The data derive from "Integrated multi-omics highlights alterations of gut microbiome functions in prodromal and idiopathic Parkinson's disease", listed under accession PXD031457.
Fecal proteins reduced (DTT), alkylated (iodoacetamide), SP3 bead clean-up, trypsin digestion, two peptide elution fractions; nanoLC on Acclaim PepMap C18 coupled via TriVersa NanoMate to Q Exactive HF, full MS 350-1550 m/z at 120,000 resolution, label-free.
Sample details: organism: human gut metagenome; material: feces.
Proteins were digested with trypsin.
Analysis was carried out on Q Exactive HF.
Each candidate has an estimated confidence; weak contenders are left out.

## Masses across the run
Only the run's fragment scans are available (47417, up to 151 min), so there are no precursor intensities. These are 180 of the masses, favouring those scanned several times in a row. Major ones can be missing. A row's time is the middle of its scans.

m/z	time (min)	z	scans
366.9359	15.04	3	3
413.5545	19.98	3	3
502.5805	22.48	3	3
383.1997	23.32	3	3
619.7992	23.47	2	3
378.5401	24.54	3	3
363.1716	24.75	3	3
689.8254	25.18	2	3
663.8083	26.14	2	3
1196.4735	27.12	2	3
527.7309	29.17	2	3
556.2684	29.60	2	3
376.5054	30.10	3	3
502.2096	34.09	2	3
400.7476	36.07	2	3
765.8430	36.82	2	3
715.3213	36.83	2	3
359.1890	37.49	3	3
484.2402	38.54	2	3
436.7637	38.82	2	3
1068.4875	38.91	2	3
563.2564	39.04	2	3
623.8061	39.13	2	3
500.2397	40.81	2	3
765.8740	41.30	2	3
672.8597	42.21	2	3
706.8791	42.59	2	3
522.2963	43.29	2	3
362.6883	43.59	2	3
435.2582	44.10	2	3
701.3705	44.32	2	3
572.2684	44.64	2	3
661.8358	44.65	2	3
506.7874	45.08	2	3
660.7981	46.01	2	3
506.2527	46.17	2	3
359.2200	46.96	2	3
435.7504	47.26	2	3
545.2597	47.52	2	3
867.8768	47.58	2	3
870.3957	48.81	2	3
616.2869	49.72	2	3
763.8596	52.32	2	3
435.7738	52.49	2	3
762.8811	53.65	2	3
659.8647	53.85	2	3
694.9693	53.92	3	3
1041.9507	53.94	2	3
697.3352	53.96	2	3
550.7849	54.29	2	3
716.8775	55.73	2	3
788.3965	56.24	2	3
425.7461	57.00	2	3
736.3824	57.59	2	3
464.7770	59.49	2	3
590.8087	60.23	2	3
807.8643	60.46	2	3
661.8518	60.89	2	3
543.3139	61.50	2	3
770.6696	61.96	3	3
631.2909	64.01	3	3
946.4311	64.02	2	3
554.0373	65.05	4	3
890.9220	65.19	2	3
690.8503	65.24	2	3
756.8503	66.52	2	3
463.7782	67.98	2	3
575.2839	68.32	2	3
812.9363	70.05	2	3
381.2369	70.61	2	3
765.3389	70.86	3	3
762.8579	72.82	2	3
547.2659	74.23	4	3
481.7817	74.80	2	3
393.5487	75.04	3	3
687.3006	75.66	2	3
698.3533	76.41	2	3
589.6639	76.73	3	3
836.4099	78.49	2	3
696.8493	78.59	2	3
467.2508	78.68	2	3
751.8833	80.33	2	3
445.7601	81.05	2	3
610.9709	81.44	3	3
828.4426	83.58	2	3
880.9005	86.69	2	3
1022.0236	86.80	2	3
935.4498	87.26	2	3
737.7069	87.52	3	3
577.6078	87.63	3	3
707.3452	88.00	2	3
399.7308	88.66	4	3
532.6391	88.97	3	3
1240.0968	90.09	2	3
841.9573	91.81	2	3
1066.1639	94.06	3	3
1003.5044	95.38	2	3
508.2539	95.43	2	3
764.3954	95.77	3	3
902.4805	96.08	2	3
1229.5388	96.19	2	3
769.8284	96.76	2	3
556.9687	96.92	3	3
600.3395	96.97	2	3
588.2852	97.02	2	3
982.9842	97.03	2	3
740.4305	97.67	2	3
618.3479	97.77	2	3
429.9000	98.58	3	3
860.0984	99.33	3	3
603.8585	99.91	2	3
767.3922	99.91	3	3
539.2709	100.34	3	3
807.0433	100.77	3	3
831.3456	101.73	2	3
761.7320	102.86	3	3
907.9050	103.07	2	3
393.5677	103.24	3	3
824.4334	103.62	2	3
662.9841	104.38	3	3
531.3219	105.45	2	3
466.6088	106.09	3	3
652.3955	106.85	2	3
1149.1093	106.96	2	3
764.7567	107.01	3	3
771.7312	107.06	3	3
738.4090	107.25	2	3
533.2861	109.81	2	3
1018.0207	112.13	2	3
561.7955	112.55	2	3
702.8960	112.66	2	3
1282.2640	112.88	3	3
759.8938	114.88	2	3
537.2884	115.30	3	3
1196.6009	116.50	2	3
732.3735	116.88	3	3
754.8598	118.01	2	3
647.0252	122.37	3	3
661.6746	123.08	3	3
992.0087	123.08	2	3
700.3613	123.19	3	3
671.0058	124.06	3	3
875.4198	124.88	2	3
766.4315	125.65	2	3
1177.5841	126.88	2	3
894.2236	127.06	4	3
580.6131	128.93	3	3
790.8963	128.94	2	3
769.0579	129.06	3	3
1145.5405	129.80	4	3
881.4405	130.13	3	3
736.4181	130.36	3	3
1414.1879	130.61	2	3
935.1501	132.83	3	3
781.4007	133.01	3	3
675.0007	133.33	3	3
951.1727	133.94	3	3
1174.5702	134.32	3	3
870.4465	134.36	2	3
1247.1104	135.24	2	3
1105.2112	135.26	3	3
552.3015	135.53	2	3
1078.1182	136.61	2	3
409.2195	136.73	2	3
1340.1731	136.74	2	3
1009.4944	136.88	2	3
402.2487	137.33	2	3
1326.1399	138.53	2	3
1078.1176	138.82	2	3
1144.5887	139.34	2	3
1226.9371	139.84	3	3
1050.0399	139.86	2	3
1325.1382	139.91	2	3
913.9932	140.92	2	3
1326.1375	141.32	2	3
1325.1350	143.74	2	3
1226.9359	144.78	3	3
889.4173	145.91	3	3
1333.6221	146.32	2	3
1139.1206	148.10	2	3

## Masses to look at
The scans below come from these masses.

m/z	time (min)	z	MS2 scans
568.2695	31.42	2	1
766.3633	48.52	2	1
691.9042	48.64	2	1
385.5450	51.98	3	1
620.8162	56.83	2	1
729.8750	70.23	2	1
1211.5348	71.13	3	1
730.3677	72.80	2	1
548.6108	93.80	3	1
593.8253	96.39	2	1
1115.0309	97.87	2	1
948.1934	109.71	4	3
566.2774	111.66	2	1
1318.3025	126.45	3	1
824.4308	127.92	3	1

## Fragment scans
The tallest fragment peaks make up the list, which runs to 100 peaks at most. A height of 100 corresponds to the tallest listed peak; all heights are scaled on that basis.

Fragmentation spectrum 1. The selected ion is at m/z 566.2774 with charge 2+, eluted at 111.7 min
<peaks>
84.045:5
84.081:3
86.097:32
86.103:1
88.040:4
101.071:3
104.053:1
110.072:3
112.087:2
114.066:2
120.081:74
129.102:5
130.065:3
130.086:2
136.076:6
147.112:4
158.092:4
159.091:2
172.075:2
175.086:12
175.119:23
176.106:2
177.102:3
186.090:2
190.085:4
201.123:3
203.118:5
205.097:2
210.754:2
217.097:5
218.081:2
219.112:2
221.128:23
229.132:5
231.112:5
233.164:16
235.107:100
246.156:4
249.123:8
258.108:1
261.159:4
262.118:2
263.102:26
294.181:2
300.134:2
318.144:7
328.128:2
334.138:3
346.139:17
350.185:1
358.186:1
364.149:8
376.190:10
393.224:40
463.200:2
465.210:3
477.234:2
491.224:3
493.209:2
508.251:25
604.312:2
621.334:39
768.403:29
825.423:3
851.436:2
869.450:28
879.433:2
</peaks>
Rank 1: DFTFLDFAR, probability 0.99
Ion assignments: 235.107: a2; 120.081: imm(F); 393.224: y3; 621.334: y5; 86.097: imm(L/I); 768.403: y6; 869.450: y7; 263.102: b2; 508.251: y4; 221.128: int(FT-CO); 175.119: y1; 346.139: b3-H2O; 233.164: int(FL-CO); 376.190: y6-NH3++; 249.123: int(FT); 364.149: b3; 231.112: int(FT-H2O); 229.132: y2-NH3; 246.156: y2; 158.092: y1-NH3; 88.040: a1; 261.159: int(FL); 334.138: int(DFA); 491.224: y4-NH3; 112.087: imm(R-NH3); 219.112: int(FA); 851.436: y7-H2O; 477.234: int(TFLD); 493.209: b4-H2O; 604.312: y5-NH3

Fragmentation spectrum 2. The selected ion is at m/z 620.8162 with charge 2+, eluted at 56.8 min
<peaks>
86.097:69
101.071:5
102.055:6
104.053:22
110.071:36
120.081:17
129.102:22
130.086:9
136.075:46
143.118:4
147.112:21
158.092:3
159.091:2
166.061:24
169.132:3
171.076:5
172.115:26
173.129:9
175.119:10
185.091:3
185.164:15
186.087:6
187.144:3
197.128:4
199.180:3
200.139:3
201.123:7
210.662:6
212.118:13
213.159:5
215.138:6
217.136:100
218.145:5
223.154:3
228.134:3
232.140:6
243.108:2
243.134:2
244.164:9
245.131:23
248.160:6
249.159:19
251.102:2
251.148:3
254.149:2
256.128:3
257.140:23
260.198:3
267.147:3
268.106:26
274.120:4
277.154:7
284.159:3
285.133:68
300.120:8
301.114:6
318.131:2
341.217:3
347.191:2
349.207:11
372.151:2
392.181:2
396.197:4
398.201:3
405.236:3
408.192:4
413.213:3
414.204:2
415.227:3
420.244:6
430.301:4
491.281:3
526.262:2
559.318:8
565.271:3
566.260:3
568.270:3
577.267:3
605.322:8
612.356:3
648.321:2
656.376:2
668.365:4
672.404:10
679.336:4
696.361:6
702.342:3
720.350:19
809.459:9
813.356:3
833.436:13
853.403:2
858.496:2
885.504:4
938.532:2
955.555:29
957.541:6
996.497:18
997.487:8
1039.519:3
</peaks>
Rank 1: MIYLDNAATTK, probability 0.99
Ion assignments: 217.136: a2; 86.097: imm(L/I); 136.075: imm(Y); 245.131: b2; 104.053: imm(M); 129.102: y1-H2O; 147.112: y1; 720.350: y7; 996.497: y9; 833.436: y8; 349.207: y3; 130.086: y1-NH3; 605.322: y6; 420.244: y4; 248.160: y2; 301.114: int(DNA); 408.192: b3; 491.281: y5; 702.342: y7-H2O; 372.151: int(DNAA); 392.181: int(YLD)

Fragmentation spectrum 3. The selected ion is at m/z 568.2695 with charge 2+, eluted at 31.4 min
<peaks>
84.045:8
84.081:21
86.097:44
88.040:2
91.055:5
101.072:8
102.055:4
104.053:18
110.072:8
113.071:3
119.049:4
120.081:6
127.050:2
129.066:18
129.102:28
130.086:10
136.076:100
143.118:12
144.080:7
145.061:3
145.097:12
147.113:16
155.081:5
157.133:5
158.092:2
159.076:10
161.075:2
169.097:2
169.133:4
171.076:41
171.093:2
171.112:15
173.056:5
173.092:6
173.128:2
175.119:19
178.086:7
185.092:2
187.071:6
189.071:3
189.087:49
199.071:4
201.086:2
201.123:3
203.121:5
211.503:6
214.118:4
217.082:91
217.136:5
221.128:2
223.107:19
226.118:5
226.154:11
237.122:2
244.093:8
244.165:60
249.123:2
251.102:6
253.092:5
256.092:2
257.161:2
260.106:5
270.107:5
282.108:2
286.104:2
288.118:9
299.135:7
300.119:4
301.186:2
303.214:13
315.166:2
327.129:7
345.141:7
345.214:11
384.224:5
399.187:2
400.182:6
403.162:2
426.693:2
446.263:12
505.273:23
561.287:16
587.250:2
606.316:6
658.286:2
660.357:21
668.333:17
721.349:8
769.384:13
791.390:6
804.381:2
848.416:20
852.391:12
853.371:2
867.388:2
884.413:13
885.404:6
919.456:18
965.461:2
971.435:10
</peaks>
Rank 1: TDAGMVDTTPK, probability 0.99
Ion assignments: 217.082: b2; 244.165: y2; 189.087: a2; 129.102: y1-H2O; 660.357: y6; 84.081: imm(K-NH3); 848.416: y8; 919.456: y9; 104.053: imm(M); 561.287: y5; 147.113: y1; 446.263: y4; 345.214: y3; 226.154: y2-H2O; 130.086: y1-NH3; 288.118: b3; 244.093: int(DAG); 327.129: b4-H2O; 345.141: b4; 791.390: y7; 270.107: b3-H2O; 260.106: int(AGM); 199.071: b2-H2O; 403.162: int(GMVD); 88.040: imm(D)

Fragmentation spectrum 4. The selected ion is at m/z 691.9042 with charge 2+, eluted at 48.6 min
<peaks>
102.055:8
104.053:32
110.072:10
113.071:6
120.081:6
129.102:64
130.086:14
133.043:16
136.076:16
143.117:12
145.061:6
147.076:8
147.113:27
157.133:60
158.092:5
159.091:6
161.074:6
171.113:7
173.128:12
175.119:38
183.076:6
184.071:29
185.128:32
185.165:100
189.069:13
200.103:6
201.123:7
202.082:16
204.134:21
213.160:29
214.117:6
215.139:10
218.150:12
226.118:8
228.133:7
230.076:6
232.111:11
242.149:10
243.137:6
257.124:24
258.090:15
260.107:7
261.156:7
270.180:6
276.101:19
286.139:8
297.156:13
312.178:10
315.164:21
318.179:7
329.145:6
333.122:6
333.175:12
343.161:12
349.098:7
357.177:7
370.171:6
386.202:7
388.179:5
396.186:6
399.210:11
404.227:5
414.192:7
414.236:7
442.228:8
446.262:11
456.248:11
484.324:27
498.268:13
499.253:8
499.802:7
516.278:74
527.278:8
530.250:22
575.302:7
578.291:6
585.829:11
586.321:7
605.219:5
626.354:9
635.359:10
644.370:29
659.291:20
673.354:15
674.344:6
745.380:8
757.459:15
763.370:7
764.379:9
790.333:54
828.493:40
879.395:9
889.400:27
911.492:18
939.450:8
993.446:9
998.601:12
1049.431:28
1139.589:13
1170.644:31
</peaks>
Rank 1: IVGDGIAIKPTGNK, probability 0.99
Ion assignments: 185.165: a2; 516.278: y5; 129.102: y1-H2O; 828.493: y8; 1170.644: y12; 213.160: b2; 644.370: y6; 147.113: y1; 757.459: y7; 130.086: y1-NH3; 498.268: y5-H2O; 998.601: y10; 343.161: int(GDGI); 585.829: y12++; 242.149: int(GIA); 635.359: y13++; 626.354: b7; 442.228: b5; 286.139: int(DGI); 499.253: y5-NH3; 318.179: y3; 357.177: int(DGIA); 414.236: a5; 261.156: y2; 499.802: y10++; 329.145: int(VGDG); 270.180: b3; 370.171: int(PTGN); 230.076: int(GDG)

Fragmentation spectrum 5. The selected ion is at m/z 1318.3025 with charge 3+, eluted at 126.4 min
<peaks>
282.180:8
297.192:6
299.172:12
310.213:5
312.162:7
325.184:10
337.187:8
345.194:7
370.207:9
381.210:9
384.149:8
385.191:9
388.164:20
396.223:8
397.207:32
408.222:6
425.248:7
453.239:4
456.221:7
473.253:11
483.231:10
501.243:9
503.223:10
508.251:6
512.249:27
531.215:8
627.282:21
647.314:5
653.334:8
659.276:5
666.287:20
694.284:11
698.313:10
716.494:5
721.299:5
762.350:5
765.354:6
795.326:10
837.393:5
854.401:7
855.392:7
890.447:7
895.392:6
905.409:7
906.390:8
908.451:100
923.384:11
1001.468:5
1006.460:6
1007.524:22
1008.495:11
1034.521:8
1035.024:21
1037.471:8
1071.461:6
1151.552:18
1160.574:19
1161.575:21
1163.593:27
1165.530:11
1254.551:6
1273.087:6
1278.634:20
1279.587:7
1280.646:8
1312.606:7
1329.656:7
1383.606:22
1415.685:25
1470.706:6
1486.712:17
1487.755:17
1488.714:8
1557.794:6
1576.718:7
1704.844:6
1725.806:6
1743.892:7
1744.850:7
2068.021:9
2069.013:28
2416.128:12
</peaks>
Rank 1: AMGIGAPN[Deamidated]GNFYTGAIEFAPNLAWAHDGVVPLADMFSK selected as M+2, probability 0.70; AMGIGAPNGN[Deamidated]FYTGAIEFAPNLAWAHDGVVPLADMFSK selected as M+2, probability 0.15; none of these, probability 0.15
Ion assignments, assuming the first: 908.451: y8; 397.207: int(PLAD); 2069.013: y19 isotope; 1163.593: y11; 512.249: y4; 1415.685: y13; 1007.524: y9; 627.282: y5; 1035.024: y19++ isotope; 1278.634: y12; 1486.712: y14; 473.253: a6; 698.313: y6; 483.231: b6-H2O; 325.184: int(PNL); 2068.021: y19; 381.210: y3; 501.243: b6; 384.149: int(PN[Deamidated]GN); 653.334: int(PNLAWA); 396.223: int(APNL); 282.180: int(PLA); 531.215: int(PN[Deamidated]GNF); 1034.521: y19++; 890.447: y8-H2O; 1725.806: y32++

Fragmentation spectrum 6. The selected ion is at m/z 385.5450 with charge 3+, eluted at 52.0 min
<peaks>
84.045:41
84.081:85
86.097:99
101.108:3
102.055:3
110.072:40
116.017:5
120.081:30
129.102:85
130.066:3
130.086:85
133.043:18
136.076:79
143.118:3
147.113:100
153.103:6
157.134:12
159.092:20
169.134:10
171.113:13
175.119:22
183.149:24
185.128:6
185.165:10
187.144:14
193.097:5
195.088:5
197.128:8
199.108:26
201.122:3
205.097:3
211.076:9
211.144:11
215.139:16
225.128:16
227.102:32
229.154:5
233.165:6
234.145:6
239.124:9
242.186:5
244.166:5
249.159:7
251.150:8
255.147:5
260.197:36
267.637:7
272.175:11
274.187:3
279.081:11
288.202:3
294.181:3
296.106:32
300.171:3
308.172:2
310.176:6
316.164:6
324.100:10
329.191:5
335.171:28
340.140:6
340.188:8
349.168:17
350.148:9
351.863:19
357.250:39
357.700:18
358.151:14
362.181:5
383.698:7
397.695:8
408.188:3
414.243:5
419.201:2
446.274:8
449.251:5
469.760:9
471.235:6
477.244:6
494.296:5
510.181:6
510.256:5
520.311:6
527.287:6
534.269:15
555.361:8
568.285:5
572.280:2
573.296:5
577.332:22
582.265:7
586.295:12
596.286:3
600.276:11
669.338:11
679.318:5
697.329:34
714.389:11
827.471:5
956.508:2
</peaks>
Rank 1: unknown

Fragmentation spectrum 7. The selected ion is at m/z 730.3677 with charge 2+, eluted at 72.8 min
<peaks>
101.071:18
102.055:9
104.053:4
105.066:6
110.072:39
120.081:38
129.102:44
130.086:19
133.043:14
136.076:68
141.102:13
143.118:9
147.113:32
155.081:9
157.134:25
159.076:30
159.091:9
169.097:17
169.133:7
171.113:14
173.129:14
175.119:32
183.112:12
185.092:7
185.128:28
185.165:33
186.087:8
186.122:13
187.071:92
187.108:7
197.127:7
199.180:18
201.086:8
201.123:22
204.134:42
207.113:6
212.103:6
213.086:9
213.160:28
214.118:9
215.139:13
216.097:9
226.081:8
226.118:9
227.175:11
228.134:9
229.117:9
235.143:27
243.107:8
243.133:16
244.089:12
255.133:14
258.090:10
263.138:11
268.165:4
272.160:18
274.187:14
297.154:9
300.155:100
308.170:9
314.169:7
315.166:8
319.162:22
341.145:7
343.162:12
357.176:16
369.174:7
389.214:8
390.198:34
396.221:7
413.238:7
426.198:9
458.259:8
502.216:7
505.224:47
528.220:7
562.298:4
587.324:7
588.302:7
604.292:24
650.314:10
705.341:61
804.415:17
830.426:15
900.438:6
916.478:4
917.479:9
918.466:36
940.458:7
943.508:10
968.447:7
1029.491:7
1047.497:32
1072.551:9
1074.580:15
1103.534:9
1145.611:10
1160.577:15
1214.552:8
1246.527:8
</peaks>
Rank 1: DALLENVTVDADGK, probability 0.85; none of these, probability 0.15
Ion assignments: 300.155: b3; 187.071: b2; 705.341: y7; 505.224: y5; 129.102: y1-H2O; 204.134: y2; 390.198: y4; 1047.497: y10; 147.113: y1; 159.076: a2; 604.292: y6; 319.162: y3; 130.086: y1-NH3; 272.160: a3; 804.415: y8; 357.176: int(LEN); 1160.577: y11; 186.122: y2-H2O; 343.162: int(ENV); 297.154: int(NVT-H2O); 102.055: imm(E); 315.166: int(NVT); 1029.491: y10-H2O; 413.238: b4; 187.108: y2-NH3; 900.438: y9-H2O

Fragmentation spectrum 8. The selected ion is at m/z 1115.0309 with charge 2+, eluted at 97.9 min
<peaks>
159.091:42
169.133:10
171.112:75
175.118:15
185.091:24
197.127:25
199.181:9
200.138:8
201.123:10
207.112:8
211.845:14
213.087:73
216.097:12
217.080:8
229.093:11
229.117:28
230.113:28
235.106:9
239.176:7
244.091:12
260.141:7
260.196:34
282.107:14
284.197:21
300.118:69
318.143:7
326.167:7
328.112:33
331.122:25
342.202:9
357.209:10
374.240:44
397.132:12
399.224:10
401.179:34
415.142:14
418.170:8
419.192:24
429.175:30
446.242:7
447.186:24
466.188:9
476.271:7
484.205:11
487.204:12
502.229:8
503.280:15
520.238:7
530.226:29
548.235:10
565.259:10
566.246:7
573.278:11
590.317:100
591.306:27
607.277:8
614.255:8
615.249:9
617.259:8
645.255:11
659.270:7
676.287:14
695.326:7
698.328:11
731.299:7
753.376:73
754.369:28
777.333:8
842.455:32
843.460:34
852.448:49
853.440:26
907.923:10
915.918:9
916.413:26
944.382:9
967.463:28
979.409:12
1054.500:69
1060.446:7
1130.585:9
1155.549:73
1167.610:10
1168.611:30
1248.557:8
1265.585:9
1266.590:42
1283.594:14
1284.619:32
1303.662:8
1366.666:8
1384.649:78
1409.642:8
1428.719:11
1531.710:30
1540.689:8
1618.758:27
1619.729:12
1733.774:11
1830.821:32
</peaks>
Rank 1: GLLDPDSFTQTSDVYSENLK, probability 0.99
Ion assignments: 590.317: y5; 1384.649: y12; 171.112: b2; 213.087: int(DP); 1155.549: y10; 753.376: y6; 300.118: int(PDS); 1054.500: y9; 852.448: y7; 374.240: y3; 1266.590: y11-NH3; 260.196: y2; 328.112: int(DPD); 1830.821: y16; 1531.710: y13; 967.463: y8; 229.117: int(LD); 230.113: int(TQ); 1618.758: y14; 331.122: int(SEN); 185.091: int(DP-CO); 447.186: int(PDSF); 284.197: b3; 503.280: y4; 1283.594: y11; 415.142: int(DPDS); 282.107: int(PDS-H2O); 676.287: int(PDSFTQ); 216.097: int(EN-CO); 244.091: int(EN); 698.328: b7; 1733.774: y15; 573.278: y5-NH3; 357.209: y3-NH3; 548.235: int(PDSFT); 399.224: b4; 201.123: int(LD-CO); 915.918: y16++; 342.202: int(LLD); 235.106: int(SF); 1265.585: y11-H2O; 217.080: int(SE); 1366.666: y12-H2O; 207.112: int(SF-CO); 326.167: int(LDP)

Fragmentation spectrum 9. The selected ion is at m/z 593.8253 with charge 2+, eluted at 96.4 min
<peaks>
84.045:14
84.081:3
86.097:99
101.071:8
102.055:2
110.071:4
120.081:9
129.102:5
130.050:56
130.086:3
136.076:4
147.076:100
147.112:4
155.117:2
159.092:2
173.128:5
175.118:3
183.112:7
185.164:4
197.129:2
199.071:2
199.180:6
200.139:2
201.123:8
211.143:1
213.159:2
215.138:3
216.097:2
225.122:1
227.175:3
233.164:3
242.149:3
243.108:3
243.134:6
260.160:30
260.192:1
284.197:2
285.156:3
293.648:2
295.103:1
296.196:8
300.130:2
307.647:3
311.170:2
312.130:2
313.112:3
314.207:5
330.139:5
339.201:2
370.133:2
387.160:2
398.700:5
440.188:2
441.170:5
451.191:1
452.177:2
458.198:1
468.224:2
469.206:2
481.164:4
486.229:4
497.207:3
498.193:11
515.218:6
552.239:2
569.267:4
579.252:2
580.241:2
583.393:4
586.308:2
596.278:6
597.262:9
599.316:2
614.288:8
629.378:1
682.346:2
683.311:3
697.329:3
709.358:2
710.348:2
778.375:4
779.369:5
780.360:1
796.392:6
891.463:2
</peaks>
Rank 1: QSNQGVLSLLQ, probability 0.99
Ion assignments: 147.076: y1; 86.097: imm(L/I); 130.050: y1-NH3; 260.160: y2; 84.045: imm(Q-NH3); 498.193: b5-NH3; 597.262: b6-NH3; 101.071: a1; 201.123: int(LS); 296.196: int(LSL-H2O); 614.288: b6; 183.112: int(LS-H2O); 796.392: b8-H2O; 243.134: y2-NH3; 515.218: b5; 596.278: b6-H2O; 199.180: int(LL-CO); 330.139: b3; 441.170: b4-NH3; 314.207: int(LSL); 173.128: int(LS-CO); 185.164: int(VL-CO); 285.156: int(QGV); 313.112: b3-NH3; 227.175: int(LL); 242.149: y2-H2O; 243.108: int(NQ); 497.207: b5-H2O; 440.188: b4-H2O; 216.097: b2; 213.159: int(VL); 312.130: b3-H2O; 710.348: b7-NH3; 709.358: b7-H2O; 387.160: int(SNQG); 300.130: int(NQG); 199.071: b2-NH3; 458.198: b4

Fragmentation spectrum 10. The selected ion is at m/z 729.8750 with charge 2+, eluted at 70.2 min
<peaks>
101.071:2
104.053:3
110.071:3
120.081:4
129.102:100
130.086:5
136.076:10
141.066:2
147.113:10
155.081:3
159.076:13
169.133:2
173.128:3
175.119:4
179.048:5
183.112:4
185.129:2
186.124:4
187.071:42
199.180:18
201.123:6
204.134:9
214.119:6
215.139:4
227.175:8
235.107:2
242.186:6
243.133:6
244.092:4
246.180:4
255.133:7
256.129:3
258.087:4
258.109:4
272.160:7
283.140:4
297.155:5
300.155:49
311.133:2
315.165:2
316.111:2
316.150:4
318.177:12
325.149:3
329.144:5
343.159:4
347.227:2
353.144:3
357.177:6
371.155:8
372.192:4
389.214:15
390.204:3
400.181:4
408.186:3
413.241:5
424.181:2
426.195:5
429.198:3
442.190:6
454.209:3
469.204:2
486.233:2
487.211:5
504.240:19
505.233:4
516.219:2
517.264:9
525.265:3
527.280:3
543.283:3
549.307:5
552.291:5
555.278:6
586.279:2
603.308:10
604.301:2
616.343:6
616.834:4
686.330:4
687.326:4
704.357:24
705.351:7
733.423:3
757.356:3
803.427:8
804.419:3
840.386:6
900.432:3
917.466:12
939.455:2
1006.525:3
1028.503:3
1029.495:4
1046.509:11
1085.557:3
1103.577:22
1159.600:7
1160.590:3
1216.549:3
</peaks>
Rank 1: DALLENVTVDANGK, probability 0.99
Ion assignments: 129.102: y1-H2O; 300.155: b3; 187.071: b2; 704.357: y7; 504.240: y5; 389.214: y4; 159.076: a2; 318.177: y3; 917.466: y9; 1046.509: y10; 147.113: y1; 603.308: y6; 204.134: y2; 803.427: y8; 1159.600: y11; 272.160: a3; 357.177: int(LEN); 297.155: int(NVT-H2O); 487.211: y5-NH3; 130.086: y1-NH3; 413.241: b4; 400.181: int(VDAN); 186.124: y2-H2O; 316.150: int(TVD); 687.326: y7-NH3; 343.159: int(ENV); 325.149: int(ENV-H2O); 900.432: y9-NH3; 1028.503: y10-H2O; 315.165: int(NVT); 586.279: y6-NH3; 486.233: y5-H2O

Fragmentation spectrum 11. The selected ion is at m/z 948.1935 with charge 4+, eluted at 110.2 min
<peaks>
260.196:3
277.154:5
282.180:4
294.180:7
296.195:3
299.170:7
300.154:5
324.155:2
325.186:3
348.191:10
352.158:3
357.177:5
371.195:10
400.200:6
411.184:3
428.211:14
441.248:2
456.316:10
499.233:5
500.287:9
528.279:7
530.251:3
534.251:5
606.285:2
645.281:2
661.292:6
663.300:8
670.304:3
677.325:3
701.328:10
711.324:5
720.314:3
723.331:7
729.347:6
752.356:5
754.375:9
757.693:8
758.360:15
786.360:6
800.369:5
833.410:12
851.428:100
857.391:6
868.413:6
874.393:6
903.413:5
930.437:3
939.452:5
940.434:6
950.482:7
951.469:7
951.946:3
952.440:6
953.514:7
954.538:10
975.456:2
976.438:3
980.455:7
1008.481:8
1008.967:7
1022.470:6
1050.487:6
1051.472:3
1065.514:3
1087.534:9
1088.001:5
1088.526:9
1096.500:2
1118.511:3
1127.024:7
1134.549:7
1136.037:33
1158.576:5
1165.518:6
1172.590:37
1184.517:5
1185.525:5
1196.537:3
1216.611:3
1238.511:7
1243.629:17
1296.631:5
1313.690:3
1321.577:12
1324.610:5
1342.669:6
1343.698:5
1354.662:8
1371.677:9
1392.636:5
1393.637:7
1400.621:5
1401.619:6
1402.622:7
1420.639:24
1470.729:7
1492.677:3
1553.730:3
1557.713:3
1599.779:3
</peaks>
Rank 1: LEQYEGPGFC[Carbamidomethyl]GPLAPGTGGPFTTC[Carbamidomethyl]HAHVPPESFFK, probability 0.90
Ion assignments: 851.428: y7; 1136.037: y21++; 1420.639: b27++; 833.410: y7-H2O; 371.195: b3; 754.375: y6; 757.693: y21+++; 1008.481: y18++; 663.300: b5; 951.469: y16++; 980.455: b28+++; 528.279: y4; 950.482: y8; 1238.511: b11; 294.180: y2; 1127.024: y21-H2O++; 1050.487: y19-NH3++; 874.393: b8; 1158.576: y10; 277.154: y2-NH3; 534.251: b4; 1296.631: y25-NH3++; 282.180: int(PLA); 411.184: int(PPES); 720.314: b6; 324.155: int(PPE); 645.281: b5-H2O; 441.248: y3

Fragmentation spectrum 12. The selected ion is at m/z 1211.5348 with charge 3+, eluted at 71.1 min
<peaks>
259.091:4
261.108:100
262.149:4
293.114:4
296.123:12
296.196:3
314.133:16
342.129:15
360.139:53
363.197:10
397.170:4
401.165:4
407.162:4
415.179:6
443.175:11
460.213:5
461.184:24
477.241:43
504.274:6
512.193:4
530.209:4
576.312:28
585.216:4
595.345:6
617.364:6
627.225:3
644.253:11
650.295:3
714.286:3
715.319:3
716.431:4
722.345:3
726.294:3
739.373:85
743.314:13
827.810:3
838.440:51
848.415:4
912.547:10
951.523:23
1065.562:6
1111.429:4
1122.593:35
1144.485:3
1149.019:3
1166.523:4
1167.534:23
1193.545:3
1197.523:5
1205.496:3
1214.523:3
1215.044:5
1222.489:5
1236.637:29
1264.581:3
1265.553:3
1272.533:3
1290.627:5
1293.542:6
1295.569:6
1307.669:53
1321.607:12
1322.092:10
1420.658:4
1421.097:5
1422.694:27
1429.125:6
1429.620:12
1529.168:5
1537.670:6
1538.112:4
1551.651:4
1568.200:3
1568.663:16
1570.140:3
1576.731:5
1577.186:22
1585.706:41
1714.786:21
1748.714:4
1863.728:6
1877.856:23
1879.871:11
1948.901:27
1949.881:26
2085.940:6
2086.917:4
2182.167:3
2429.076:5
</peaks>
Rank 1: TEETPSESENVN[Deamidated]NNHAYEYDANGNLVYVNTSR selected as M+1, probability 0.30; TEETPSESENVNN[Deamidated]NHAYEYDANGNLVYVNTSR selected as M+1, probability 0.30; TEETPSESENVNNN[Deamidated]HAYEYDANGNLVYVNTSR selected as M+1, probability 0.25; none of these, probability 0.15
Ion assignments, assuming the first: 739.373: y6; 360.139: b3; 1307.669: y12; 838.440: y7; 477.241: y4; 1122.593: y10; 1236.637: y11; 576.312: y5; 1948.901: y17; 1422.694: y13; 461.184: b4; 1877.856: y16; 951.523: y8; 1577.186: y28-H2O++; 1714.786: y15; 314.133: int(PSE); 342.129: b3-H2O; 296.123: int(PSE-H2O); 1321.607: y23++; 1429.620: y25++; 443.175: b4-H2O; 644.253: int(PSESEN); 363.197: y3; 1065.562: y9; 1537.670: y27++; 2085.940: y18; 415.179: int(ETPS); 1421.097: y25-NH3++; 1290.627: y12-NH3; 460.213: y4-NH3; 1529.168: y27-NH3++; 2429.076: y21; 1215.044: y21++; 401.165: int(PSES); 262.149: y2; 259.091: int(EE); 530.209: int(PSESE); 293.114: int(YE); 1264.581: y22++; 1205.496: parent-NH3+++; 722.345: y6-NH3; 1149.019: y20-NH3++

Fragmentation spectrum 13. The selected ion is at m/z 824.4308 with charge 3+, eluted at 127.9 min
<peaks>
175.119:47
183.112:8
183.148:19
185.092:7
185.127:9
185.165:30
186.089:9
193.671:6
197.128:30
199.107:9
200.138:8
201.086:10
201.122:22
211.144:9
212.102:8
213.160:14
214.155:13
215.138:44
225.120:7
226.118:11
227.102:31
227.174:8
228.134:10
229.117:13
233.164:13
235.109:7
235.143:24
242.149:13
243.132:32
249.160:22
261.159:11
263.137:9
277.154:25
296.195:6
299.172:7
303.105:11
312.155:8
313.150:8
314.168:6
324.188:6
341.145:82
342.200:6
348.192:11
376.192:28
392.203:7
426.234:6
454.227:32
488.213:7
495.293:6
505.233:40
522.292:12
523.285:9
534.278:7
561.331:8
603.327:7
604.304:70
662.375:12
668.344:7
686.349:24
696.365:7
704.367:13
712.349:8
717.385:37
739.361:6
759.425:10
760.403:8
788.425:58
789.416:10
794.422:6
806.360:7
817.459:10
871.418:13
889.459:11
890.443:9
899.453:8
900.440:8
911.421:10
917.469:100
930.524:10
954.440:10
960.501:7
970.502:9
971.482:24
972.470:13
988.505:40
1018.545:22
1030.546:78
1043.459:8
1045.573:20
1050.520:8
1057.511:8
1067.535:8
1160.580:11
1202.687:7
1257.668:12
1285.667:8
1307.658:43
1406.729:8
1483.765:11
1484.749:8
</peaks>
Rank 1: QLLANYADVPENLIEAIVESNR, probability 0.99
Ion assignments: 917.469: y8; 341.145: int(PEN); 1030.546: y9; 604.304: y5; 788.425: y7; 175.119: y1; 215.138: int(IE-CO); 505.233: y4; 988.505: b9; 717.385: y6; 243.132: int(IE); 454.227: int(PENL); 227.102: int(PE); 197.128: int(VP); 185.165: int(IV-CO); 376.192: y3; 686.349: b6-NH3; 971.482: b9-NH3; 201.122: int(VE-CO); 213.160: int(IV); 242.149: b2; 229.117: int(VE); 871.418: b8-H2O; 214.155: a2; 1257.668: y11; 1483.765: y13; 228.134: int(NL); 201.086: int(EA); 523.285: b5-NH3; 970.502: b9-H2O; 199.107: int(PE-CO); 185.127: int(LA); 899.453: y8-H2O; 227.174: int(LL); 1067.535: b10-H2O; 900.440: y8-NH3; 312.155: int(DVP); 200.138: int(NL-CO); 1050.520: y19-NH3++; 488.213: y4-NH3; 225.120: b2-NH3; 235.109: int(YA); 299.172: int(LAN); 314.168: int(IEA); 324.188: int(IVE-H2O); 342.200: int(IVE)

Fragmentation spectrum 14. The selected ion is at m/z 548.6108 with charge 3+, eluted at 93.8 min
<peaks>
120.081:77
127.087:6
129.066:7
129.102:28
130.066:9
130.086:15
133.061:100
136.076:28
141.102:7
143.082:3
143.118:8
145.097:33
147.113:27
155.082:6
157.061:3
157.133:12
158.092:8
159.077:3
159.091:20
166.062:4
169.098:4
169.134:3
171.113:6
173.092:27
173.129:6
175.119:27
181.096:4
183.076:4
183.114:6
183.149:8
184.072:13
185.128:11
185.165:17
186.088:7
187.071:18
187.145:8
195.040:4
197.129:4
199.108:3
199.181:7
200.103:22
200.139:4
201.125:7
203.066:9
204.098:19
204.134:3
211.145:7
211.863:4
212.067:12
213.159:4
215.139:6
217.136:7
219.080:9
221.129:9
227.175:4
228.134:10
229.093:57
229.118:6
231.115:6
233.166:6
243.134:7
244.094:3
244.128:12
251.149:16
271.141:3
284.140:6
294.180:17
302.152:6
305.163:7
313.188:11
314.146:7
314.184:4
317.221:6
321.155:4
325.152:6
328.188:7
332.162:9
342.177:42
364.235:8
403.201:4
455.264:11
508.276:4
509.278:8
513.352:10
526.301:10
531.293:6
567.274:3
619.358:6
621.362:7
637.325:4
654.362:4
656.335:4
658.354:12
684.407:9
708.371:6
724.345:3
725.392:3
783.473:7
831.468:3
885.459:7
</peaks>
Rank 1: NNILAQAGQSMLAQAN, probability 0.99
Ion assignments: 133.061: y1; 229.093: b2; 342.177: b3; 204.098: y2; 187.071: y2-NH3; 212.067: b2-NH3; 455.264: b4; 313.188: int(LAQ); 526.301: b5; 332.162: y3; 509.278: b5-NH3; 314.146: y3-H2O; 186.088: y2-H2O; 325.152: b3-NH3; 708.371: b7-NH3; 637.325: b6-NH3; 403.201: y4; 654.362: b6; 314.184: a3; 725.392: b7; 271.141: int(AQA)

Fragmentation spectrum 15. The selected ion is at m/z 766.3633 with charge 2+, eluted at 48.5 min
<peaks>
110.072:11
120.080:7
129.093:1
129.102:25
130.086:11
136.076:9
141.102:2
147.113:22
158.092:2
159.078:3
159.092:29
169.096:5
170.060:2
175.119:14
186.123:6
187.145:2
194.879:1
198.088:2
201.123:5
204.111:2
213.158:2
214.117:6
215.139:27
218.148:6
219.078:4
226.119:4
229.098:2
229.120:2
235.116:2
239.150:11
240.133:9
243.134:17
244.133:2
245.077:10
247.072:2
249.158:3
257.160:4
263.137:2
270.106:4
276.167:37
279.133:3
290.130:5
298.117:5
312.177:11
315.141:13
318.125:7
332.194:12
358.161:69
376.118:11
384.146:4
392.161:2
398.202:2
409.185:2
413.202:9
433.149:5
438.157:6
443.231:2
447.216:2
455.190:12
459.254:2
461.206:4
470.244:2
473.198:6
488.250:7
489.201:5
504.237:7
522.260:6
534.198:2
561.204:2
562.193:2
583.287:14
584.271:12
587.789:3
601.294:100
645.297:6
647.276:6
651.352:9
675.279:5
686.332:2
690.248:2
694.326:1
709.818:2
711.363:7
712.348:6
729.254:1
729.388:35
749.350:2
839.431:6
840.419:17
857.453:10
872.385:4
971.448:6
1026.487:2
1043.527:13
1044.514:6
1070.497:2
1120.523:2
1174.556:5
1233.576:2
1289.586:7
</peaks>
Rank 1: IEDMWQKPGDNAK, probability 0.65; LEDMWQKPGDNAK, probability 0.35
Ion assignments, assuming the first: 601.294: y6; 358.161: b3; 729.388: y7; 159.092: imm(W); 215.139: a2; 129.102: y1-H2O; 147.113: y1; 840.419: y8-NH3; 243.134: b2; 583.287: y6-H2O; 1043.527: y9; 584.271: y6-NH3; 332.194: y3; 455.190: int(PGDNA); 376.118: int(EDM); 130.086: y1-NH3; 245.077: int(ED); 857.453: y8; 318.125: int(MW); 504.237: y5; 1289.586: y11; 839.431: y8-H2O; 712.348: y7-NH3; 522.260: y9++; 645.297: y11++; 218.148: y2; 201.123: y2-NH3; 1174.556: y10; 675.279: b5; 290.130: int(MW-CO); 489.201: b4; 219.078: int(DM-CO); 270.106: int(PGD); 257.160: int(QK); 461.206: a4; 587.789: y10++; 562.193: int(EDMW); 709.818: y12++; 247.072: int(DM); 1026.487: y9-NH3; 398.202: int(KPGD); 447.216: y4

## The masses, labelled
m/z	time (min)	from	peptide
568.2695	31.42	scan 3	TDAGMVDTTPK
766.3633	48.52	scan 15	IEDMWQKPGDNAK (I or L uncertain)
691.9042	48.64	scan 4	IVGDGIAIKPTGNK
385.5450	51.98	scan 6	unknown
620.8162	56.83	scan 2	MIYLDNAATTK
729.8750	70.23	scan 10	DALLENVTVDANGK
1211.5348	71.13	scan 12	TEETPSESENVN[Deamidated]NNHAYEYDANGNLVYVNTSR selected as M+1 (uncertain)
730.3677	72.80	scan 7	DALLENVTVDADGK
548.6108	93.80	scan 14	NNILAQAGQSMLAQAN
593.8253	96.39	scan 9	QSNQGVLSLLQ
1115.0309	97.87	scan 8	GLLDPDSFTQTSDVYSENLK
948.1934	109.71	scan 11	LEQYEGPGFC[Carbamidomethyl]GPLAPGTGGPFTTC[Carbamidomethyl]HAHVPPESFFK
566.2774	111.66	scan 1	DFTFLDFAR
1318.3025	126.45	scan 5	AMGIGAPN[Deamidated]GNFYTGAIEFAPNLAWAHDGVVPLADMFSK selected as M+2 (uncertain)
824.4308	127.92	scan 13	QLLANYADVPENLIEAIVESNR